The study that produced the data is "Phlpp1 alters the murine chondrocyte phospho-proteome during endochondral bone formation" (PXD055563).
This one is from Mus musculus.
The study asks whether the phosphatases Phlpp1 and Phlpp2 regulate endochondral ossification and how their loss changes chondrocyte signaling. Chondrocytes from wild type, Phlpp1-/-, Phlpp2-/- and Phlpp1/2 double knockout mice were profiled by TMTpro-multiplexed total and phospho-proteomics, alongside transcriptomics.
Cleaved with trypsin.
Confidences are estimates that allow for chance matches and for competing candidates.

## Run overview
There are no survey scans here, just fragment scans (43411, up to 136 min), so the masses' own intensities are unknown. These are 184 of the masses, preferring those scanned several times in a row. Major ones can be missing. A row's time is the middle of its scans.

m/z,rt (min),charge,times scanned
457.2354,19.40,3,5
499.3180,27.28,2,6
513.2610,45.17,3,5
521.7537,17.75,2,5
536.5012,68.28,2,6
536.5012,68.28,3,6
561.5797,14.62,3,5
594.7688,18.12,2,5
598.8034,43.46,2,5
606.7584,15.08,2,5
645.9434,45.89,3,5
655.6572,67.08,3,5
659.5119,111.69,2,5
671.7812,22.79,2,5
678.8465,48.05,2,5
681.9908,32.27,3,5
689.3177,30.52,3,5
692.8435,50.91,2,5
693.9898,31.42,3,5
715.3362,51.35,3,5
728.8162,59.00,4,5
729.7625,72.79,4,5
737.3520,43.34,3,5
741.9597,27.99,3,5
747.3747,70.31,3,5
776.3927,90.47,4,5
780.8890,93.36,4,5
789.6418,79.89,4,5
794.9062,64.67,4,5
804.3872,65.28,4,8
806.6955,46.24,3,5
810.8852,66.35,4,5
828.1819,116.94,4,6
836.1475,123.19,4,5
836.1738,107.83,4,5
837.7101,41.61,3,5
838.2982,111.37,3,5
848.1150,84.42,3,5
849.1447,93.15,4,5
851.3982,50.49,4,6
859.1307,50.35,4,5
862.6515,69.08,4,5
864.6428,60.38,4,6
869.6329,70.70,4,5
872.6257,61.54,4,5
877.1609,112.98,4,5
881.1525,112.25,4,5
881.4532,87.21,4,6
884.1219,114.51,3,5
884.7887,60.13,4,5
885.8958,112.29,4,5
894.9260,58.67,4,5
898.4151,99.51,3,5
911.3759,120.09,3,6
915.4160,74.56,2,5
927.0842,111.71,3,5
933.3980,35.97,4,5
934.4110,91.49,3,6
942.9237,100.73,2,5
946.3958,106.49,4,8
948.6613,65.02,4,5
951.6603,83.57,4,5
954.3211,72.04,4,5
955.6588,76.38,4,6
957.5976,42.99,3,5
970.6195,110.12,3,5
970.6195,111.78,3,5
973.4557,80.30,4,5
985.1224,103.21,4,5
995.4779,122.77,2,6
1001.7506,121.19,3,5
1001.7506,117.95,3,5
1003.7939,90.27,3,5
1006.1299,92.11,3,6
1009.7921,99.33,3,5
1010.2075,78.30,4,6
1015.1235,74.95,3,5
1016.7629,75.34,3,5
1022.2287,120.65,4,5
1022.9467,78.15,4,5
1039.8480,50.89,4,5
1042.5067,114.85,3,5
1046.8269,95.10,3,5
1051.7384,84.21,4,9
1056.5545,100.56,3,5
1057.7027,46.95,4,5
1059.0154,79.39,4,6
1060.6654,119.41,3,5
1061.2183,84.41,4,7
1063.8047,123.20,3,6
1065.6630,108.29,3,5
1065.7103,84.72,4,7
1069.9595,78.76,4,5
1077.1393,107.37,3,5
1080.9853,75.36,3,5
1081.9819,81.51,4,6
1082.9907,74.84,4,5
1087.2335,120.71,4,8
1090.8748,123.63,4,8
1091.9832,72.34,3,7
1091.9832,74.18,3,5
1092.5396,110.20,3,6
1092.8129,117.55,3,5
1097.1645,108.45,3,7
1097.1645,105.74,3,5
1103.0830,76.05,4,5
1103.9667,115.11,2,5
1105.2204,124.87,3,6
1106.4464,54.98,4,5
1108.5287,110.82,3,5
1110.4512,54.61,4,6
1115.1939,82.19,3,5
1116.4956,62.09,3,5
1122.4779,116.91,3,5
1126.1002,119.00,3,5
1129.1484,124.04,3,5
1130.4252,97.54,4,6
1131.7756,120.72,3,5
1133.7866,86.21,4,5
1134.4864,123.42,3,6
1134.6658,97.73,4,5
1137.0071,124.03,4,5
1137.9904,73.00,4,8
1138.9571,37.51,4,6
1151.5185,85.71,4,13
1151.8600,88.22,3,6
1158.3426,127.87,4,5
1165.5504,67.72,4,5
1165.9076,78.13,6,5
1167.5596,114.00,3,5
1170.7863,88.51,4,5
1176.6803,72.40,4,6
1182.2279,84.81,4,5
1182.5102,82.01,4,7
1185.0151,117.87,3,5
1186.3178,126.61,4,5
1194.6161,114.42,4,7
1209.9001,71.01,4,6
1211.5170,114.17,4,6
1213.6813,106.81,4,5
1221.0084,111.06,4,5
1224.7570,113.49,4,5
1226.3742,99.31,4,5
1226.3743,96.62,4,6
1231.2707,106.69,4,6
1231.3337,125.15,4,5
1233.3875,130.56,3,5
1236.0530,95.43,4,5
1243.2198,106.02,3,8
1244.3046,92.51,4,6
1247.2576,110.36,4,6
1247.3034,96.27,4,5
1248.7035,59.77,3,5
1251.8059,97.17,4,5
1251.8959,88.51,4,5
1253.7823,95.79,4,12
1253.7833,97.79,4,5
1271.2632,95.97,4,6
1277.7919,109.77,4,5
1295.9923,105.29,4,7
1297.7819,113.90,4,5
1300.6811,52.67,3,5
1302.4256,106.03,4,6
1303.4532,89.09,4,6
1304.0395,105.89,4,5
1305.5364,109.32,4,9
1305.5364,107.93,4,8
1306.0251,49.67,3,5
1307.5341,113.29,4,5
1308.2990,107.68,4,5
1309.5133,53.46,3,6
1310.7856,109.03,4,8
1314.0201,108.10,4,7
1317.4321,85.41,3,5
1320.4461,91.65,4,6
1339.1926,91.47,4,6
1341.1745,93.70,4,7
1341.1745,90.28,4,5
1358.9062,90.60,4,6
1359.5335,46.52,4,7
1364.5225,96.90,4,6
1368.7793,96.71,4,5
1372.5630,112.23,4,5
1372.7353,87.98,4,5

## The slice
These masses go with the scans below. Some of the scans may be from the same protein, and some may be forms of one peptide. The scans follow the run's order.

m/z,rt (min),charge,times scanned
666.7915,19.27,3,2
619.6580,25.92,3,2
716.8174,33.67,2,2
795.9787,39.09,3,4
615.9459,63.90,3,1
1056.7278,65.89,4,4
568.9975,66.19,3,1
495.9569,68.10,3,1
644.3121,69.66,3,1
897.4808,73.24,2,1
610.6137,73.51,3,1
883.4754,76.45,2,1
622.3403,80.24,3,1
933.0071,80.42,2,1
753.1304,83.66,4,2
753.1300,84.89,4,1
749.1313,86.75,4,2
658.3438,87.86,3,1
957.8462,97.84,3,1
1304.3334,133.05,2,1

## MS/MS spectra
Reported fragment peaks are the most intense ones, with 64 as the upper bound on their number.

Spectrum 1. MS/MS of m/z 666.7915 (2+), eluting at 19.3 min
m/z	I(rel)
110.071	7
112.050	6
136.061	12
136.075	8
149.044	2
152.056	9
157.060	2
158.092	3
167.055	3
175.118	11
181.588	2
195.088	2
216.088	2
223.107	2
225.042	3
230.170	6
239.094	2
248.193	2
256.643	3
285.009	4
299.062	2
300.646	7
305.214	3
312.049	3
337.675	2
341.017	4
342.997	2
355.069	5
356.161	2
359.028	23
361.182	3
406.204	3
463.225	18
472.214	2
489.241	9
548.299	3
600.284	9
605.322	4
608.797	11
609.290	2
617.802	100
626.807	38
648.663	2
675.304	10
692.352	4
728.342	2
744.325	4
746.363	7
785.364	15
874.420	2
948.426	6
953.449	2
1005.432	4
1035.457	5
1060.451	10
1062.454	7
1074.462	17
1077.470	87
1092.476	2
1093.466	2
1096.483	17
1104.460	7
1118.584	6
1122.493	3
Fragment annotation: 158.092 (y1-NH3) | 175.118 (y1) | 300.646 (y5-H2O²⁺) | 305.214 (intact tag) | 361.182 (y3) | 472.214 (y4-NH3) | 489.241 (y4) | 600.284 (y5-H2O) | 617.802 (precursor-H3PO4²⁺) | 675.304 (y6) | 744.325 (y7-H3PO4) | 746.363 (b5-H3PO4) | 874.420 (b6-H3PO4)
Interpretation: [+304.2071]-GES[+79.9663]GEQGER
Reliability: fairly high
Protein: Collagen alpha-1(II) chain (Col2a1, P28481)

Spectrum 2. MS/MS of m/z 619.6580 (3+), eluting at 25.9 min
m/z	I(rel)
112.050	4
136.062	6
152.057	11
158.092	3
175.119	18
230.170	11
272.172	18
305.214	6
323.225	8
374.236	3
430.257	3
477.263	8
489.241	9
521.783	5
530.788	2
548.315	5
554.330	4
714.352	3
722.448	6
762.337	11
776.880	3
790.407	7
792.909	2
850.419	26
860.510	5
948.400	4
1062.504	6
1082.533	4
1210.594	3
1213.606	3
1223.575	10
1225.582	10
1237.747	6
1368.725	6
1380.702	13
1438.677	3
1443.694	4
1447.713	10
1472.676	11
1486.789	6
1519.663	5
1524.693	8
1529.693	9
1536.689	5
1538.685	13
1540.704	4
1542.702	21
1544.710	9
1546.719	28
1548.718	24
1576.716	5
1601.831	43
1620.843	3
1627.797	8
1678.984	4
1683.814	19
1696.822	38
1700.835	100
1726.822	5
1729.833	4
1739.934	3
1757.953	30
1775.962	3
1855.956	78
Fragment annotation: 158.092 (y1-NH3) | 175.119 (y1) | 305.214 (intact tag) | 477.263 (b2) | 489.241 (y4) | 548.315 (b5²⁺) | 762.337 (y7) | 948.400 (y9) | 1368.725 (b8) | 1380.702 (y10)
Interpretation: [+304.2071]-GDK[+304.2071]GESGEQGER
Reliability: fairly high
Protein: Collagen alpha-1(II) chain (Col2a1, P28481)

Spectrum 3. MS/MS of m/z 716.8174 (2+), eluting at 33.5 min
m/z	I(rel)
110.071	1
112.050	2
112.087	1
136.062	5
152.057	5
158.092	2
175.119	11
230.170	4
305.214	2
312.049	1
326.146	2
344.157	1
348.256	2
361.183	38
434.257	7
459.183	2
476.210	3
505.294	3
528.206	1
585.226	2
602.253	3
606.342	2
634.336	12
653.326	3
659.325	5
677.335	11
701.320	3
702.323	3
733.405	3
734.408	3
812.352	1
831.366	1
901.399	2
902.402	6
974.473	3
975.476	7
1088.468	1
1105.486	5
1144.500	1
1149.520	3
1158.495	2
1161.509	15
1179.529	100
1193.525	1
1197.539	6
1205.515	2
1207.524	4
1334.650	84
Fragment annotation: 112.087 (immonium R-NH3) | 158.092 (y1-NH3) | 175.119 (y1) | 305.214 (intact tag) | 344.157 (y3-NH3) | 361.183 (y3) | 434.257 (b1) | 459.183 (y4-NH3) | 476.210 (y4) | 505.294 (b2) | 602.253 (y6-H3PO4) | 606.342 (a3) | 634.336 (b3) | 701.320 (y7-H3PO4) | 733.405 (b4) | 901.399 (y9-H3PO4) | 974.473 (b7-H3PO4)
Interpretation: [+304.2071]-EAEVGS[+79.9663]DGER
Reliability: high
Protein: F-box only protein 10 (Fbxo10, Q7TQF2)

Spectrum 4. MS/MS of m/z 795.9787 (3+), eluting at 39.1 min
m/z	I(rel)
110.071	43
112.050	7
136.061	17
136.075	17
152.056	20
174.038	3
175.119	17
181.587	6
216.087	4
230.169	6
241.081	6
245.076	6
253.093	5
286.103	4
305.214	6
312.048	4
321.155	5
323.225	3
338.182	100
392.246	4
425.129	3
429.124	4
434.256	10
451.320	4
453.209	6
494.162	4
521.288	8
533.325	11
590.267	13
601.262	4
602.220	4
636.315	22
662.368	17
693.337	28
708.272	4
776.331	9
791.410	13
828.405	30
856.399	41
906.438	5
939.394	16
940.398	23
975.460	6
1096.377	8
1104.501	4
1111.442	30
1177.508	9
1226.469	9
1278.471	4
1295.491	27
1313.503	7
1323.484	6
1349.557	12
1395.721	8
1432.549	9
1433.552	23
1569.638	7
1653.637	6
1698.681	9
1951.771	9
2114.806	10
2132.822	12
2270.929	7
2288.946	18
Fragment annotation: 110.071 (immonium H) | 136.075 (immonium Y) | 175.119 (y1) | 245.076 (int. ED) | 253.093 (int. HD) | 305.214 (intact tag) | 321.155 (y2-NH3) | 338.182 (y2) | 392.246 (b1) | 453.209 (y3) | 521.288 (b2) | 590.267 (y4) | 636.315 (b3) | 693.337 (b4) | 776.331 (y6) | 828.405 (a5) | 856.399 (b5) | 939.394 (y7) | 1111.442 (y9) | 1177.508 (b8-H3PO4) | 1226.469 (y10) | 1295.491 (y11-H3PO4) | 1349.557 (b10-H3PO4) | 1432.549 (y12-H3PO4) | 1569.638 (b12-H3PO4) | 1698.681 (b13-H3PO4)
Interpretation: [+304.2071]-SEDGYHS[+79.9663]DGDYGEHDYR
Reliability: high
Protein: RNA-binding protein 5 (Rbm5, Q91YE7)

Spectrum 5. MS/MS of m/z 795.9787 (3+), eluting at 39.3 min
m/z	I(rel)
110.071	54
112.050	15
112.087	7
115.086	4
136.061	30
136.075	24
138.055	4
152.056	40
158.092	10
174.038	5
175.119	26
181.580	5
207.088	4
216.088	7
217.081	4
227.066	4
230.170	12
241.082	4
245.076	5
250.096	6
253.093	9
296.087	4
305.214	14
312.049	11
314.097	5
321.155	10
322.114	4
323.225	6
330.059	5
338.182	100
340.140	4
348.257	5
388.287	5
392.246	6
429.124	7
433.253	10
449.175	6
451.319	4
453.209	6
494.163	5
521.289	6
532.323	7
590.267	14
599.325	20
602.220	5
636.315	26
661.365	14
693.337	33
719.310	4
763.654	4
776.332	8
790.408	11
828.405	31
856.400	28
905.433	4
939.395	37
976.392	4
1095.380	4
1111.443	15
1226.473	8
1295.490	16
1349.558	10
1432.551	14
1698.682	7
The same precursor as scan 4 and at about the same time. The peaks in common include that scan's y1, y2, y3, y4, y6, y7, y9 and y10.
Fragment annotation: 110.071 (immonium H) | 112.087 (immonium R-NH3) | 136.075 (immonium Y) | 158.092 (y1-NH3) | 175.119 (y1) | 217.081 (int. ED-CO) | 227.066 (int. ED-H2O) | 245.076 (int. ED) | 253.093 (int. HD) | 305.214 (intact tag) | 321.155 (y2-NH3) | 338.182 (y2) | 392.246 (b1) | 453.209 (y3) | 521.289 (b2) | 590.267 (y4) | 636.315 (b3) | 693.337 (b4) | 719.310 (y5) | 776.332 (y6) | 828.405 (a5) | 856.400 (b5) | 939.395 (y7) | 1111.443 (y9) | 1226.473 (y10) | 1295.490 (y11-H3PO4) | 1349.558 (b10-H3PO4) | 1432.551 (y12-H3PO4) | 1698.682 (b13-H3PO4)
Interpretation: [+304.2071]-SEDGYHS[+79.9663]DGDYGEHDYR
Reliability: high
Protein: RNA-binding protein 5 (Rbm5, Q91YE7)

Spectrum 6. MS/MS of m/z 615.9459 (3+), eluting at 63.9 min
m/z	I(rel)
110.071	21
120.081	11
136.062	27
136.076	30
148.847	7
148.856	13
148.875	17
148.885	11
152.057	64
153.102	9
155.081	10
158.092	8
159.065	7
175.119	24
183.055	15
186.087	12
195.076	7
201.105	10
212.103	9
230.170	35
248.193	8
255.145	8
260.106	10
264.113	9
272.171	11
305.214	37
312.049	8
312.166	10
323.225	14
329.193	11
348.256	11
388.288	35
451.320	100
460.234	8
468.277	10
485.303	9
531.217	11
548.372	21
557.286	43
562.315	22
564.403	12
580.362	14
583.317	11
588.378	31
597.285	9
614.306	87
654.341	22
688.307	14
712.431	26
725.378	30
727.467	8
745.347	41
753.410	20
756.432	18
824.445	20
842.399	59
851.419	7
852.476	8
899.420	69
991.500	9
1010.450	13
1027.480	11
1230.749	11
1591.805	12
Fragment annotation: 158.092 (a3) | 175.119 (y1) | 186.087 (b3) | 255.145 (y2-NH3) | 272.171 (y2) | 312.166 (y3-NH3) | 329.193 (y3) | 460.234 (y4) | 557.286 (y5) | 597.285 (y6-NH3) | 614.306 (y6) | 688.307 (b8) | 745.347 (y7) | 842.399 (y8) | 899.420 (y9) | 1010.450 (y10-NH3) | 1027.480 (y10)
Interpretation: AGGAQM[+15.9949]GVMQGPMGPMGPR
Reliability: fairly high
Protein: Collagen alpha-1(II) chain (Col2a1, P28481)

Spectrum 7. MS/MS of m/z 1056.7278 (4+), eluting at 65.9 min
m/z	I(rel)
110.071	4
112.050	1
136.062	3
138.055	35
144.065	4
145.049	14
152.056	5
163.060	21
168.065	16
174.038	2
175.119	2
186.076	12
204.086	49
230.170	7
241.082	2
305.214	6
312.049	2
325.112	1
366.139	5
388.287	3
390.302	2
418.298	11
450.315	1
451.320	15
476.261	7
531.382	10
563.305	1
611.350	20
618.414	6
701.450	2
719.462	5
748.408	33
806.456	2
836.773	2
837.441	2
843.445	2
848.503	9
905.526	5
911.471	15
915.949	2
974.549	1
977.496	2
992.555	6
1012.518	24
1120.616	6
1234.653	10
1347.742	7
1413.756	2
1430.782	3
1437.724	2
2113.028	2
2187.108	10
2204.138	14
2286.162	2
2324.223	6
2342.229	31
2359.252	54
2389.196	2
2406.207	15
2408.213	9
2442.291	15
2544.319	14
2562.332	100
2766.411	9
Fragment annotation: 110.071 (immonium H) | 138.055 (ox HexNAc fragment) | 144.065 (ox HexNAc fragment) | 168.065 (ox HexNAc-2H2O) | 186.076 (ox HexNAc-H2O) | 204.086 (ox HexNAc) | 305.214 (intact tag) | 366.139 (ox HexHexNAc) | 390.302 (a1) | 418.298 (b1) | 451.320 (y1) | 531.382 (b2) | 563.305 (y6²⁺) | 611.350 (y2) | 618.414 (b3) | 701.450 (b4-H2O) | 719.462 (b4) | 748.408 (y3) | 848.503 (b5) | 905.526 (b6) | 911.471 (y4) | 974.549 (b7-H2O) | 992.555 (b7) | 1012.518 (y5) | 1120.616 (b8) | 1234.653 (b9) | 1347.742 (b10) | 1430.782 (b11-H2O) | 2359.252 (Y0) | 2562.332 (Y1)
Interpretation: [+304.2071]-LLSTEGSQN[+1864.6342]ITYHC[+57.0215]K[+304.2071]
Reliability: fairly high
Protein: Collagen alpha-1(II) chain (Col2a1, P28481)

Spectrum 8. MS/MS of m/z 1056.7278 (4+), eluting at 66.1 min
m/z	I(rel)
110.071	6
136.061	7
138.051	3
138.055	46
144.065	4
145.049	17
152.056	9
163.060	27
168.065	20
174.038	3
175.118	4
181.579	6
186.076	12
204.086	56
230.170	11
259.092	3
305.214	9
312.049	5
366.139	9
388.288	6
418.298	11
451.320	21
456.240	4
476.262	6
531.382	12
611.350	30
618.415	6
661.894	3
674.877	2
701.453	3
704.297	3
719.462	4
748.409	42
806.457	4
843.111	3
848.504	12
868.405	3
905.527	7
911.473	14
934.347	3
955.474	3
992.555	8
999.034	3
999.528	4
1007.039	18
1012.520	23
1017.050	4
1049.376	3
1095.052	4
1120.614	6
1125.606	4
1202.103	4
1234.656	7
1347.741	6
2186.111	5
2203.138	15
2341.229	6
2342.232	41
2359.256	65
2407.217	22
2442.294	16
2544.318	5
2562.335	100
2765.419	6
Fragment annotation: 110.071 (immonium H) | 138.055 (ox HexNAc fragment) | 144.065 (ox HexNAc fragment) | 168.065 (ox HexNAc-2H2O) | 186.076 (ox HexNAc-H2O) | 204.086 (ox HexNAc) | 305.214 (intact tag) | 366.139 (ox HexHexNAc) | 418.298 (b1) | 451.320 (y1) | 456.240 (y4²⁺) | 531.382 (b2) | 611.350 (y2) | 618.415 (b3) | 701.453 (b4-H2O) | 719.462 (b4) | 748.409 (y3) | 848.504 (b5) | 905.527 (b6) | 911.473 (y4) | 992.555 (b7) | 1012.520 (y5) | 1120.614 (b8) | 1125.606 (y6) | 1234.656 (b9) | 1347.741 (b10) | 2359.256 (Y0) | 2562.335 (Y1) | 2765.419 (Y2)
Interpretation: [+304.2071]-LLSTEGSQN[+1864.6342]ITYHC[+57.0215]K[+304.2071]
Reliability: fairly high
Protein: Collagen alpha-1(II) chain (Col2a1, P28481)

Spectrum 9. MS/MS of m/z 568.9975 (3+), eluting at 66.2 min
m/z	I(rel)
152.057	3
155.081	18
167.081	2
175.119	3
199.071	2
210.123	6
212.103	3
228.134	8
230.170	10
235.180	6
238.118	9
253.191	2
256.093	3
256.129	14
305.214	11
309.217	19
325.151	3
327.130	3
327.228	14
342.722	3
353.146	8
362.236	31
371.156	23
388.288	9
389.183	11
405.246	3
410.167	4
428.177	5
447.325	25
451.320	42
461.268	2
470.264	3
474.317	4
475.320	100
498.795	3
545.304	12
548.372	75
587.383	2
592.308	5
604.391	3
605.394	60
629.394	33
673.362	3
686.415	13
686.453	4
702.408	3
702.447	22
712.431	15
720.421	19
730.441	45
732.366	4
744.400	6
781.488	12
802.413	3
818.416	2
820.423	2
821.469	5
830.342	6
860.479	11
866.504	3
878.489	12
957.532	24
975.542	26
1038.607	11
Fragment annotation: 155.081 (int. PG) | 238.118 (int. PGT-H2O) | 256.129 (int. PGT) | 305.214 (intact tag) | 362.236 (b1) | 371.156 (int. PGTD) | 428.177 (int. PGTDG) | 447.325 (a2) | 451.320 (y1) | 475.320 (b2) | 548.372 (y2) | 587.383 (y3-H2O) | 605.394 (y3) | 629.394 (b4) | 702.408 (y4-H2O) | 702.447 (a5) | 712.431 (b5-H2O) | 720.421 (y4) | 730.441 (b5) | 821.469 (y5) | 860.479 (y6-H2O) | 866.504 (b7-H2O) | 878.489 (y6) | 957.532 (y7-H2O) | 975.542 (y7)
Interpretation: [+304.2071]-GLPGTPGTDGPK[+304.2071]
Reliability: high
Protein: Collagen alpha-1(II) chain (Col2a1, P28481)

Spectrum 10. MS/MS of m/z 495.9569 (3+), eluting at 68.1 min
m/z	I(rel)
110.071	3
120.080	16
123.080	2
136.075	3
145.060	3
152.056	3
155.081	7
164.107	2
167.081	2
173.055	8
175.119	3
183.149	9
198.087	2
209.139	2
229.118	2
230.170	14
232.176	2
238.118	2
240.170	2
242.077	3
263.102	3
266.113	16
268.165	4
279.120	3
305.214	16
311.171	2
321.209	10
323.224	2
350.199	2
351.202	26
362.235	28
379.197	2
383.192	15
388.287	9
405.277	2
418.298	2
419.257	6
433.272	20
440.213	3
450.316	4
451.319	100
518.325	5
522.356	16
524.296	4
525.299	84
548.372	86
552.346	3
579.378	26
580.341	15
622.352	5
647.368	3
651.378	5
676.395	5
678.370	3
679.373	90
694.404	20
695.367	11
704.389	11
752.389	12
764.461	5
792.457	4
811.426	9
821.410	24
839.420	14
Fragment annotation: 136.075 (immonium Y) | 145.060 (int. DG-CO) | 155.081 (int. PG) | 173.055 (int. DG) | 229.118 (int. LD) | 268.165 (int. PGL) | 305.214 (intact tag) | 362.235 (b1) | 383.192 (int. PGLD) | 440.213 (int. PGLDG) | 451.319 (y1) | 522.356 (y2) | 525.299 (b2) | 579.378 (y3) | 622.352 (b3) | 651.378 (a4) | 676.395 (y4-H2O) | 679.373 (b4) | 694.404 (y4) | 764.461 (a5) | 792.457 (b5)
Interpretation: [+304.2071]-GYPGLDGAK[+304.2071]
Reliability: high
Protein: Collagen alpha-1(II) chain (Col2a1, P28481)

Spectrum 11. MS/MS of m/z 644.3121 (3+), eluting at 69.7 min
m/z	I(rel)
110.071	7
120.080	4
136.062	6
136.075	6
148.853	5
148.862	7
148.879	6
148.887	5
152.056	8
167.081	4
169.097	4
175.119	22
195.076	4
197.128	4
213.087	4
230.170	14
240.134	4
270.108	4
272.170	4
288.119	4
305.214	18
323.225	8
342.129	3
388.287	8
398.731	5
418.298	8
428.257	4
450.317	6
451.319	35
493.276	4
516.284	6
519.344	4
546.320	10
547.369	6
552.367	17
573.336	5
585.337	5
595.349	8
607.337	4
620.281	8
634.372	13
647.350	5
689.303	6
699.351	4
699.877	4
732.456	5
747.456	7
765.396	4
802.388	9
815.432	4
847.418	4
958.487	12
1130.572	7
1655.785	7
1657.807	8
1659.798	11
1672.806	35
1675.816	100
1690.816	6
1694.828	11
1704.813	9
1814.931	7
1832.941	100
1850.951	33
Fragment annotation: 175.119 (y1) | 305.214 (intact tag) | 493.276 (b2) | 516.284 (b7²⁺) | 607.337 (b9-H3PO4²⁺) | 620.281 (y6) | 647.350 (b4) | 689.303 (y7-H3PO4) | 699.351 (y14-H3PO4²⁺) | 699.877 (b12-H3PO4²⁺) | 765.396 (b13-H3PO4²⁺) | 802.388 (y8-H3PO4) | 958.487 (y9-H3PO4)
Interpretation: [+304.2071]-MGPGIDRIS[+79.9663]GAGMER
Reliability: fairly high
Protein: Heterogeneous nuclear ribonucleoprotein M (Hnrnpm, Q9D0E1)

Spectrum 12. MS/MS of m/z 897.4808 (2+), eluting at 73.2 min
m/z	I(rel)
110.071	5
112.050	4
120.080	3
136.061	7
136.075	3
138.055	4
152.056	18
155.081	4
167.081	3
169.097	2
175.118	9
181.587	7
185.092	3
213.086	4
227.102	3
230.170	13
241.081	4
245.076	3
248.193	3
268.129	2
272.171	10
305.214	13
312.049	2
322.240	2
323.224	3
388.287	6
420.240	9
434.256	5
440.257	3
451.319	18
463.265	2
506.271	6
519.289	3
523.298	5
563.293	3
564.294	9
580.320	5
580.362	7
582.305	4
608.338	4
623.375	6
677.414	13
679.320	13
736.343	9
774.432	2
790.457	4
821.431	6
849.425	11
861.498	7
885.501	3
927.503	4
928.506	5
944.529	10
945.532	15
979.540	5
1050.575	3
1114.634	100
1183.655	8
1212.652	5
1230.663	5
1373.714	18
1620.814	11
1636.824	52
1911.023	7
Fragment annotation: 155.081 (int. PG) | 175.118 (y1) | 272.171 (y2) | 305.214 (intact tag) | 420.240 (b1) | 506.271 (y5-NH3) | 519.289 (int. PGPIGP) | 523.298 (y5) | 563.293 (y6-NH3) | 564.294 (b3) | 580.320 (y6) | 679.320 (b4) | 736.343 (b5) | 790.457 (y8) | 821.431 (a6) | 849.425 (b6) | 927.503 (y10-NH3) | 928.506 (y10-NH3 isotope) | 944.529 (y10) | 945.532 (y10 isotope) | 1114.634 (y12) | 1373.714 (y15)
Interpretation: [+304.2071]-DGSN[+0.9840]GIPGPIGPPGPR via the M+1 peak
Reliability: fairly high
Protein: Collagen alpha-1(II) chain (Col2a1, P28481)

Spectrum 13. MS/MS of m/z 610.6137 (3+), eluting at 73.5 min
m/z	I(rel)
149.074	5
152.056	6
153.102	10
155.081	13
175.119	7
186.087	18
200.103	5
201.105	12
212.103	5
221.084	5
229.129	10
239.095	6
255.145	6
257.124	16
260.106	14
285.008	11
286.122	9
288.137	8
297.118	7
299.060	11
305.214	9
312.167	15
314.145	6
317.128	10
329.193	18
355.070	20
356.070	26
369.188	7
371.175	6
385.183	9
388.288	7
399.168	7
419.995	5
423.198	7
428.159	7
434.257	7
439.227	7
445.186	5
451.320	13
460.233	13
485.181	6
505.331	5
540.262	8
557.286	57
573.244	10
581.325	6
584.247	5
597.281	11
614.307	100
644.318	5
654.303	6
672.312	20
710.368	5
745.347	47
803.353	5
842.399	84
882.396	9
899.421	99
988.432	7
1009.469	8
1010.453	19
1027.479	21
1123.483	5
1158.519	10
Relative to scan 6, the neutral mass is about 16.00 Da lighter. Shared peaks include that scan's y3, y4, y5, y6, y7, y8, y9 and y10. Moved by the same mass: scan 6's b8 to 672.312.
Fragment annotation: 155.081 (int. GP) | 175.119 (y1) | 186.087 (b3) | 200.103 (int. AQ) | 229.129 (a4) | 255.145 (y2-NH3) | 257.124 (b4) | 260.106 (int. QM) | 286.122 (int. GPM) | 288.137 (int. MGV) | 312.167 (y3-NH3) | 314.145 (int. GGAQ) | 317.128 (int. QMG) | 329.193 (y3) | 385.183 (b5) | 460.233 (y4) | 540.262 (y5-NH3) | 557.286 (y5) | 573.244 (b7) | 597.281 (y6-NH3) | 614.307 (y6) | 644.318 (a8) | 654.303 (b8-H2O) | 672.312 (b8) | 745.347 (y7) | 803.353 (b9) | 842.399 (y8) | 882.396 (y9-NH3) | 899.421 (y9) | 988.432 (b11) | 1010.453 (y10-NH3) | 1027.479 (y10) | 1158.519 (y11)
Interpretation: AGGAQMGVMQGPMGPMGPR
Reliability: high
Protein: Collagen alpha-1(II) chain (Col2a1, P28481)

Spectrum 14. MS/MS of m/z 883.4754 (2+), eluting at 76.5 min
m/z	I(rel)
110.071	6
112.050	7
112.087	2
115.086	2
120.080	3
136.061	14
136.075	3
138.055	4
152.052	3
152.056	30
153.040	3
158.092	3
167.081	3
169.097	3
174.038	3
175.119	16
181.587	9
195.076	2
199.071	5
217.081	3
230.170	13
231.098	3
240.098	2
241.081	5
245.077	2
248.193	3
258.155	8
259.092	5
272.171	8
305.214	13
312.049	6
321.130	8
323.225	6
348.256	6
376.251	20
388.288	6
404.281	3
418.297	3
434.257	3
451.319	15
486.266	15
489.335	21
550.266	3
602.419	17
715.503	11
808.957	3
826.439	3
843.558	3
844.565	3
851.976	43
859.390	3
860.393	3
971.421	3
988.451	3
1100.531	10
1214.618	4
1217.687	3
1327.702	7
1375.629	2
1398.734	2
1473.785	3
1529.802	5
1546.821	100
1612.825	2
Fragment annotation: 112.087 (immonium R-NH3) | 158.092 (y1-NH3) | 175.119 (y1) | 258.155 (y2-CH4SO) | 305.214 (intact tag) | 348.256 (a1) | 376.251 (b1) | 486.266 (y4-CH4SO) | 489.335 (b2) | 550.266 (y4) | 602.419 (b3) | 715.503 (b4) | 843.558 (b5) | 859.390 (y8-CH4SO) | 860.393 (y8-CH4SO isotope) | 1100.531 (y10-CH4SO)
Interpretation: [+304.2071]-ALLIQGSNDVEM[+15.9949]R
Reliability: high
Protein: Collagen alpha-1(II) chain (Col2a1, P28481)

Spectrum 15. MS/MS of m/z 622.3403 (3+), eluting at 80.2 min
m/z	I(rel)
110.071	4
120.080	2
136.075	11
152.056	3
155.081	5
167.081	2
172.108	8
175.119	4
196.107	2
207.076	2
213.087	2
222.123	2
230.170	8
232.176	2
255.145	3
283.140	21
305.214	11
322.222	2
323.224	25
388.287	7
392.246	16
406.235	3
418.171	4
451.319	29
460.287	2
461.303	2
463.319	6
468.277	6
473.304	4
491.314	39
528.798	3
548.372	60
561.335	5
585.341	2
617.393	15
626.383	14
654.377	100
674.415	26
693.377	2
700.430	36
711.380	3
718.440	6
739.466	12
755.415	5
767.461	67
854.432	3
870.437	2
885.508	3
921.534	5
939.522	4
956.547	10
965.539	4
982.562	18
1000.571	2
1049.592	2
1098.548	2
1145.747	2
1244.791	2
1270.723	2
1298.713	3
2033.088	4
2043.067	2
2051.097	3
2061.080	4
Fragment annotation: 136.075 (immonium Y) | 155.081 (int. PG) | 283.140 (int. PGQ) | 305.214 (intact tag) | 392.246 (b1) | 451.319 (y1) | 463.319 (a2) | 473.304 (b2-H2O) | 491.314 (b2) | 548.372 (y2) | 617.393 (y3-H3PO4) | 626.383 (a3) | 654.377 (b3) | 718.440 (y4-H3PO4) | 739.466 (a4) | 767.461 (b4) | 921.534 (b6) | 1000.571 (y7-H3PO4) | 1049.592 (b7) | 1098.548 (y7)
Interpretation: [+304.2071]-SVYLPGQTS[+79.9663]PK[+304.2071]
Reliability: fairly high
Protein: BTB/POZ domain-containing protein 7 (Btbd7, Q8CFE5)

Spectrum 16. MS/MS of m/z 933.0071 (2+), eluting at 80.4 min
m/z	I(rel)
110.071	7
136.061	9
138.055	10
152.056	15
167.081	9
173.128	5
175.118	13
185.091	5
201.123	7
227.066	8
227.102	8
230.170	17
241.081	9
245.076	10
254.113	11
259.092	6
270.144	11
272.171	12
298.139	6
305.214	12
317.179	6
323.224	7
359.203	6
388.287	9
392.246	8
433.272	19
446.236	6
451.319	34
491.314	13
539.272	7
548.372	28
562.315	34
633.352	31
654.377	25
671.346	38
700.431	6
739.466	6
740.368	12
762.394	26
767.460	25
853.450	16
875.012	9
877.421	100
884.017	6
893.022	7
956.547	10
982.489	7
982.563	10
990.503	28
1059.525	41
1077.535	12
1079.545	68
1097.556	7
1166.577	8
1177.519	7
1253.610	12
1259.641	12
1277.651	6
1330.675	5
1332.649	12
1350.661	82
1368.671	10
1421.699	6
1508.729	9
The same neutral mass as scan 15, at another charge and at about the same time. Shared peaks include scan 15's b1, b2, b3, b4, y1 and y2.
Fragment annotation: 305.214 (intact tag) | 392.246 (b1) | 451.319 (y1) | 491.314 (b2) | 548.372 (y2) | 654.377 (b3) | 739.466 (a4) | 767.460 (b4) | 884.017 (precursor-H3PO4²⁺)
Interpretation: [+304.2071]-SVYLPGQTS[+79.9663]PK[+304.2071]
Reliability: medium
Could also be: [+304.2071]-SVYLPGQT[+79.9663]SPK[+304.2071] (very low)
Protein: BTB/POZ domain-containing protein 7 (Btbd7, Q8CFE5)

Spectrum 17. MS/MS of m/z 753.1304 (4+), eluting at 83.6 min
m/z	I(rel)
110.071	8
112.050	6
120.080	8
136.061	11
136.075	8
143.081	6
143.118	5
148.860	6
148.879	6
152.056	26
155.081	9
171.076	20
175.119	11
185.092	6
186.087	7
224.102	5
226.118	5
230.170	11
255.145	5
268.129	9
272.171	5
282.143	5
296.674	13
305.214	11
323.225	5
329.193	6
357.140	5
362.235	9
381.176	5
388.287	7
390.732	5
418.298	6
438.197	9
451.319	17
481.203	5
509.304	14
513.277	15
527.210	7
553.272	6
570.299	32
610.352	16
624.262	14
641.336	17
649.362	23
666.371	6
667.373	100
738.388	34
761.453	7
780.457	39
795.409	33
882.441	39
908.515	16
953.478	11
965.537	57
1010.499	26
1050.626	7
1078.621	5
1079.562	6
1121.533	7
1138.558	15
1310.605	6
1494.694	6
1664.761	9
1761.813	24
Fragment annotation: 120.080 (immonium F) | 143.081 (int. P[+15.9949]G-CO) | 155.081 (int. GP) | 171.076 (int. P[+15.9949]G) | 175.119 (y1) | 185.092 (int. PS) | 186.087 (int. QG) | 226.118 (int. GPA) | 255.145 (y2-NH3) | 268.129 (int. P[+15.9949]GP) | 272.171 (y2) | 305.214 (intact tag) | 329.193 (y3) | 357.140 (int. PSGD) | 362.235 (b1) | 381.176 (int. P[+15.9949]GPP[+15.9949]) | 438.197 (int. P[+15.9949]GPP[+15.9949]G) | 509.304 (b2) | 513.277 (y5) | 527.210 (int. P[+15.9949]GPSGD) | 553.272 (y6-NH3) | 570.299 (y6) | 610.352 (b3) | 641.336 (y7) | 649.362 (b4-H2O) | 667.373 (b4) | 738.388 (y8) | 780.457 (b5) | 795.409 (y9) | 882.441 (y10) | 908.515 (b6) | 953.478 (y11) | 965.537 (b7) | 1010.499 (y12) | 1050.626 (a8) | 1078.621 (b8) | 1121.533 (y13-NH3) | 1138.558 (y13) | 1310.605 (y15) | 1494.694 (y17) | 1664.761 (y19) | 1761.813 (y20)
Interpretation: [+304.2071]-GFTGLQGLP[+15.9949]GPP[+15.9949]GPSGDQGASGPAGPSGPR
Reliability: medium
Protein: Collagen alpha-1(II) chain (Col2a1, P28481), if the peptide is right

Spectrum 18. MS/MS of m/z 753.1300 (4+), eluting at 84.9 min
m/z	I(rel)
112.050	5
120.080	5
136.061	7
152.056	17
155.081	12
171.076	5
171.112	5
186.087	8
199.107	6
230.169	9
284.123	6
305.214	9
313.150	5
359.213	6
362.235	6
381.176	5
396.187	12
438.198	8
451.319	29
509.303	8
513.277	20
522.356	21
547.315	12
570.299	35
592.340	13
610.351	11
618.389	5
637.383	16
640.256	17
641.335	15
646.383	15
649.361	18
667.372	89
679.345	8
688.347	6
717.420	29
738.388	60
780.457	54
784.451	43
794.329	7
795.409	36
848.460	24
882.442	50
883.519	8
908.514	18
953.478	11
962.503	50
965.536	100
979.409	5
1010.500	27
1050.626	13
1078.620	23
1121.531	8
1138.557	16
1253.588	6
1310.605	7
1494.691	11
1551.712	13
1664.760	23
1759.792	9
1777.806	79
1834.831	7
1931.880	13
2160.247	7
Fragment annotation: 120.080 (immonium F) | 155.081 (int. GP) | 171.076 (int. P[+15.9949]G) | 171.112 (int. GL) | 186.087 (int. QG) | 305.214 (intact tag) | 313.150 (int. ASGP) | 362.235 (b1) | 381.176 (int. P[+15.9949]GPP[+15.9949]) | 438.198 (int. P[+15.9949]GPP[+15.9949]G) | 509.303 (b2) | 513.277 (y5) | 570.299 (y6) | 592.340 (b3-H2O) | 610.351 (b3) | 641.335 (y7) | 649.361 (b4-H2O) | 667.372 (b4) | 738.388 (y8) | 780.457 (b5) | 795.409 (y9) | 882.442 (y10) | 908.514 (b6) | 953.478 (y11) | 965.536 (b7) | 1010.500 (y12) | 1050.626 (a8) | 1078.620 (b8) | 1121.531 (y13-NH3) | 1138.557 (y13) | 1253.588 (y14) | 1310.605 (y15) | 1494.691 (y17) | 1551.712 (y18) | 1664.760 (y19) | 1931.880 (y22)
Interpretation: [+304.2071]-GFTGLQGLP[+15.9949]GPP[+15.9949]GPSGDQGASGPAGPSGPR
Reliability: medium
Could also be: [+304.2071]-GFTGLQGLPGP[+15.9949]P[+15.9949]GPSGDQGASGPAGPSGPR (very low)
Protein: Collagen alpha-1(II) chain (Col2a1, P28481)

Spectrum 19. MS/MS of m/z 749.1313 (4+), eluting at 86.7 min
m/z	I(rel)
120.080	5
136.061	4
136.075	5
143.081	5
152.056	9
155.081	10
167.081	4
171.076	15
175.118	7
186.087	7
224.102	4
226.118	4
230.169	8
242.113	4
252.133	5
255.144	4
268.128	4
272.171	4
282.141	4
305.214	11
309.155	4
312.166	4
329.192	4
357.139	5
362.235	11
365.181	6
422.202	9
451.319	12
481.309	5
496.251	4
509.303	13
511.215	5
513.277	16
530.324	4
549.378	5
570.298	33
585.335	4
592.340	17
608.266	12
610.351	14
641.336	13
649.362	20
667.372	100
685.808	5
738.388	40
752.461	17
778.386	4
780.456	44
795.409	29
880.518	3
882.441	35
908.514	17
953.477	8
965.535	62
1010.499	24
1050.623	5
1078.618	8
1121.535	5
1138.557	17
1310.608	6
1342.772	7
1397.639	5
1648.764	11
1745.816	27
Fragment annotation: 120.080 (immonium F) | 143.081 (int. P[+15.9949]G-CO) | 155.081 (int. GP) | 171.076 (int. P[+15.9949]G) | 175.118 (y1) | 186.087 (int. QG) | 224.102 (int. GPS-H2O) | 226.118 (int. GPA) | 242.113 (int. GPS) | 252.133 (int. GPP) | 255.144 (y2-NH3) | 268.128 (int. P[+15.9949]GP) | 272.171 (y2) | 305.214 (intact tag) | 309.155 (int. GPPG) | 312.166 (y3-NH3) | 329.192 (y3) | 357.139 (int. PSGD) | 362.235 (b1) | 365.181 (int. P[+15.9949]GPP) | 422.202 (int. P[+15.9949]GPPG) | 481.309 (a2) | 496.251 (y5-NH3) | 509.303 (b2) | 511.215 (int. PGPSGD) | 513.277 (y5) | 570.298 (y6) | 592.340 (b3-H2O) | 610.351 (b3) | 641.336 (y7) | 649.362 (b4-H2O) | 667.372 (b4) | 738.388 (y8) | 752.461 (a5) | 778.386 (y9-NH3) | 780.456 (b5) | 795.409 (y9) | 880.518 (a6) | 882.441 (y10) | 908.514 (b6) | 953.477 (y11) | 965.535 (b7) | 1010.499 (y12) | 1050.623 (a8) | 1078.618 (b8) | 1121.535 (y13-NH3) | 1138.557 (y13) | 1310.608 (y15) | 1397.639 (y16) | 1648.764 (y19) | 1745.816 (y20)
Interpretation: [+304.2071]-GFTGLQGLP[+15.9949]GPPGPSGDQGASGPAGPSGPR
Reliability: medium
Could also be: [+304.2071]-GFTGLQGLPGPP[+15.9949]GPSGDQGASGPAGPSGPR (very low)
Protein: Collagen alpha-1(II) chain (Col2a1, P28481), if the peptide is right

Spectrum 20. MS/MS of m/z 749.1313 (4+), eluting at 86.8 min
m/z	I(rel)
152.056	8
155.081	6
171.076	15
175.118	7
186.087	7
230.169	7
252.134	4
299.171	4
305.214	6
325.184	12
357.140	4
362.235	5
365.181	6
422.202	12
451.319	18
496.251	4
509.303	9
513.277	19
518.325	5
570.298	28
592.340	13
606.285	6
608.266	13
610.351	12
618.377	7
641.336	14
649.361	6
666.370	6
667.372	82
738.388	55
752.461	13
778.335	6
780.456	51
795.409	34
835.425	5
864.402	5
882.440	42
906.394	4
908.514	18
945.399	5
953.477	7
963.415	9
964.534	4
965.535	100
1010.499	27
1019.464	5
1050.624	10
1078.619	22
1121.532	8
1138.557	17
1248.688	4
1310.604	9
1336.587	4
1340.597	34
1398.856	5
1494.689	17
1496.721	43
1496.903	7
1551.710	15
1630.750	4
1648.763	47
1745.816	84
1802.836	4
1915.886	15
Fragment annotation: 155.081 (int. GP) | 171.076 (int. P[+15.9949]G) | 175.118 (y1) | 186.087 (int. QG) | 252.134 (int. GPP) | 299.171 (int. GLQ) | 305.214 (intact tag) | 357.140 (int. PSGD) | 362.235 (b1) | 365.181 (int. P[+15.9949]GPP) | 422.202 (int. P[+15.9949]GPPG) | 496.251 (y5-NH3) | 509.303 (b2) | 513.277 (y5) | 570.298 (y6) | 592.340 (b3-H2O) | 610.351 (b3) | 641.336 (y7) | 649.361 (b4-H2O) | 667.372 (b4) | 738.388 (y8) | 752.461 (a5) | 780.456 (b5) | 795.409 (y9) | 864.402 (y20-H2O²⁺) | 882.440 (y10) | 908.514 (b6) | 953.477 (y11) | 965.535 (b7) | 1010.499 (y12) | 1050.624 (a8) | 1078.619 (b8) | 1121.532 (y13-NH3) | 1138.557 (y13) | 1248.688 (b10) | 1310.604 (y15) | 1494.689 (y17) | 1551.710 (y18) | 1630.750 (y19-H2O) | 1648.763 (y19) | 1745.816 (y20) | 1802.836 (y21) | 1915.886 (y22)
Interpretation: [+304.2071]-GFTGLQGLP[+15.9949]GPPGPSGDQGASGPAGPSGPR
Reliability: fairly high
Protein: Collagen alpha-1(II) chain (Col2a1, P28481)

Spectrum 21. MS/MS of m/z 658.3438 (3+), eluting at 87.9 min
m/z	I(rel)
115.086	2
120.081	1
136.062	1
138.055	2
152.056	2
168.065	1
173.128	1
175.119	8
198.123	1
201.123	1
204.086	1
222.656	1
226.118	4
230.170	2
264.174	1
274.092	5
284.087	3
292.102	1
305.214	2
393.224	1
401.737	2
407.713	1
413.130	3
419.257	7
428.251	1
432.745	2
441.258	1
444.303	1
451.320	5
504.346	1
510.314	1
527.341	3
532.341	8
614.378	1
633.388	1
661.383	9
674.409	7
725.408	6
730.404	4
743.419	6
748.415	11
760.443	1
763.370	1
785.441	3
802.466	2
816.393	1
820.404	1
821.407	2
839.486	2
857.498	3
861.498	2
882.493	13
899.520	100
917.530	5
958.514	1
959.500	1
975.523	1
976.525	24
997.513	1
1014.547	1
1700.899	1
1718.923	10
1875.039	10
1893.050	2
Fragment annotation: 120.081 (immonium F) | 173.128 (int. SI-CO) | 175.119 (y1) | 198.123 (int. PQ-CO) | 201.123 (int. SI) | 222.656 (y3²⁺) | 226.118 (int. PQ) | 264.174 (y4-H3PO4²⁺) | 305.214 (intact tag) | 401.737 (y6-H3PO4²⁺) | 419.257 (b1) | 444.303 (y3) | 504.346 (a2) | 527.341 (y4-H3PO4) | 532.341 (b2) | 633.388 (a3) | 661.383 (b3) | 674.409 (y5-H3PO4) | 730.404 (b4-H2O) | 748.415 (b4) | 802.466 (y6-H3PO4) | 861.498 (b5) | 899.520 (y7-H3PO4) | 958.514 (b6-H2O) | 959.500 (b6-NH3) | 976.525 (b6) | 1014.547 (y8-H3PO4)
Interpretation: [+304.2071]-NLESIDPQFT[+79.9663]IRR
Reliability: high
Protein: Leucine-rich repeat and calponin homology domain-containing protein 1 (Lrch1, P62046)

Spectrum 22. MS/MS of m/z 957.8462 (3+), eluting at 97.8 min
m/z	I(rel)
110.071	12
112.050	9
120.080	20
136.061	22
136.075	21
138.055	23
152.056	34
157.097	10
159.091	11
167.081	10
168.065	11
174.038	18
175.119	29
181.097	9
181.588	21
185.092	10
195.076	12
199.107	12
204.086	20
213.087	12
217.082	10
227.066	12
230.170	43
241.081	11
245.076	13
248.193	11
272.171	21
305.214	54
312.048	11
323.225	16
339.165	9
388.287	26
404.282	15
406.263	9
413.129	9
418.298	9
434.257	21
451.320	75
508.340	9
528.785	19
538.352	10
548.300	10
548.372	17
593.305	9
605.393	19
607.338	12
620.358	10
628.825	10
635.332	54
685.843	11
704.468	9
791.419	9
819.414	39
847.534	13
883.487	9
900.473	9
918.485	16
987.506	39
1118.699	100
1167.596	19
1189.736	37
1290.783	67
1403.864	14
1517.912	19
Fragment annotation: 120.080 (immonium F) | 157.097 (int. SP-CO) | 167.081 (int. SP-H2O) | 175.119 (y1) | 181.097 (int. PT-H2O) | 185.092 (int. SP) | 199.107 (int. PT) | 272.171 (y2) | 305.214 (intact tag) | 406.263 (a1) | 434.257 (b1) | 548.300 (b2) | 607.338 (a3) | 635.332 (b3) | 704.468 (y3) | 791.419 (a5) | 819.414 (b5) | 847.534 (int. PFGLK[+304.2071]) | 900.473 (b6-H2O) | 918.485 (b6) | 987.506 (b7-H3PO4) | 1118.699 (y7) | 1189.736 (y8) | 1290.783 (y9) | 1403.864 (y10) | 1517.912 (y11)
Interpretation: [+304.2071]-ENSPSVS[+79.9663]PTANITAPFGLK[+304.2071]PR
Reliability: fairly high
Protein: Leucine-rich repeat and calponin homology domain-containing protein 1 (Lrch1, P62046)

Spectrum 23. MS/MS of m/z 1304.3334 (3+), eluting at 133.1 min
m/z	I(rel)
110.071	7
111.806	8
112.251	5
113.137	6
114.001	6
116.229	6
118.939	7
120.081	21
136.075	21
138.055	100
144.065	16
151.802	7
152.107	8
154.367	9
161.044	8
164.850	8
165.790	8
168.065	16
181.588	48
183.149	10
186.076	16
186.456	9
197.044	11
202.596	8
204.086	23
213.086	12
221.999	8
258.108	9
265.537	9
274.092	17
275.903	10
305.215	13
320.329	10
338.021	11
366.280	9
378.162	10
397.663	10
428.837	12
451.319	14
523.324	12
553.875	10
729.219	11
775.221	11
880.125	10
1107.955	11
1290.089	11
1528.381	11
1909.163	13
Fragment annotation: none
Interpretation: unassigned

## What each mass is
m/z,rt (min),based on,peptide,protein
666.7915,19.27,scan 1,[+304.2071]-GES[+79.9663]GEQGER,Col2a1
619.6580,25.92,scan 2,[+304.2071]-GDK[+304.2071]GESGEQGER,Col2a1
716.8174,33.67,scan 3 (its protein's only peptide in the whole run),[+304.2071]-EAEVGS[+79.9663]DGER,Fbxo10 (rests on one peptide)
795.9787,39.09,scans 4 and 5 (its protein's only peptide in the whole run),[+304.2071]-SEDGYHS[+79.9663]DGDYGEHDYR,Rbm5 (rests on one peptide)
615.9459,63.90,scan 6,AGGAQM[+15.9949]GVMQGPMGPMGPR,Col2a1
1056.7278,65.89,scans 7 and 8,[+304.2071]-LLSTEGSQN[+1864.6342]ITYHC[+57.0215]K[+304.2071],Col2a1
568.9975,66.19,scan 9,[+304.2071]-GLPGTPGTDGPK[+304.2071],Col2a1
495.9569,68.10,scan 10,[+304.2071]-GYPGLDGAK[+304.2071],Col2a1
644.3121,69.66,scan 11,[+304.2071]-MGPGIDRIS[+79.9663]GAGMER,Hnrnpm
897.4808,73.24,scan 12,[+304.2071]-DGSN[+0.9840]GIPGPIGPPGPR via the M+1 peak,Col2a1
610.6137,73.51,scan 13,AGGAQMGVMQGPMGPMGPR,Col2a1
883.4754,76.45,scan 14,[+304.2071]-ALLIQGSNDVEM[+15.9949]R,Col2a1
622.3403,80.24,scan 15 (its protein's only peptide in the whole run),[+304.2071]-SVYLPGQTS[+79.9663]PK[+304.2071],Btbd7 (rests on one peptide)
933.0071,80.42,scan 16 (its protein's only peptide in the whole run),[+304.2071]-SVYLPGQTS[+79.9663]PK[+304.2071] (site uncertain),Btbd7 (rests on one peptide)
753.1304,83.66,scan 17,[+304.2071]-GFTGLQGLP[+15.9949]GPP[+15.9949]GPSGDQGASGPAGPSGPR (uncertain),"Col2a1, if the peptide is right"
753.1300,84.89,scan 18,[+304.2071]-GFTGLQGLP[+15.9949]GPP[+15.9949]GPSGDQGASGPAGPSGPR (site uncertain),Col2a1
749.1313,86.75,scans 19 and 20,[+304.2071]-GFTGLQGLP[+15.9949]GPPGPSGDQGASGPAGPSGPR,Col2a1
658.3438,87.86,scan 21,[+304.2071]-NLESIDPQFT[+79.9663]IRR,Lrch1
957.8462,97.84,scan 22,[+304.2071]-ENSPSVS[+79.9663]PTANITAPFGLK[+304.2071]PR,Lrch1
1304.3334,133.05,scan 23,unknown,-

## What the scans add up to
- Scans 1, 2, 6, 7, 8, 9, 10, 12, 13, 14, 18 and 20: 9 peptides of Collagen alpha-1(II) chain (Col2a1, P28481). These scans cover residues 191-209, 291-299, 720-731, 1116-1127, 1134-1163, 1175-1190, 1380-1394 and 1410-1422 of its 1487 residues. Scans 17 and 19 may belong here too.
- Scans 21 and 22: 2 peptides of Leucine-rich repeat and calponin homology domain-containing protein 1 (Lrch1, P62046). These scans cover residues 516-536 and 572-584 of its 709 residues.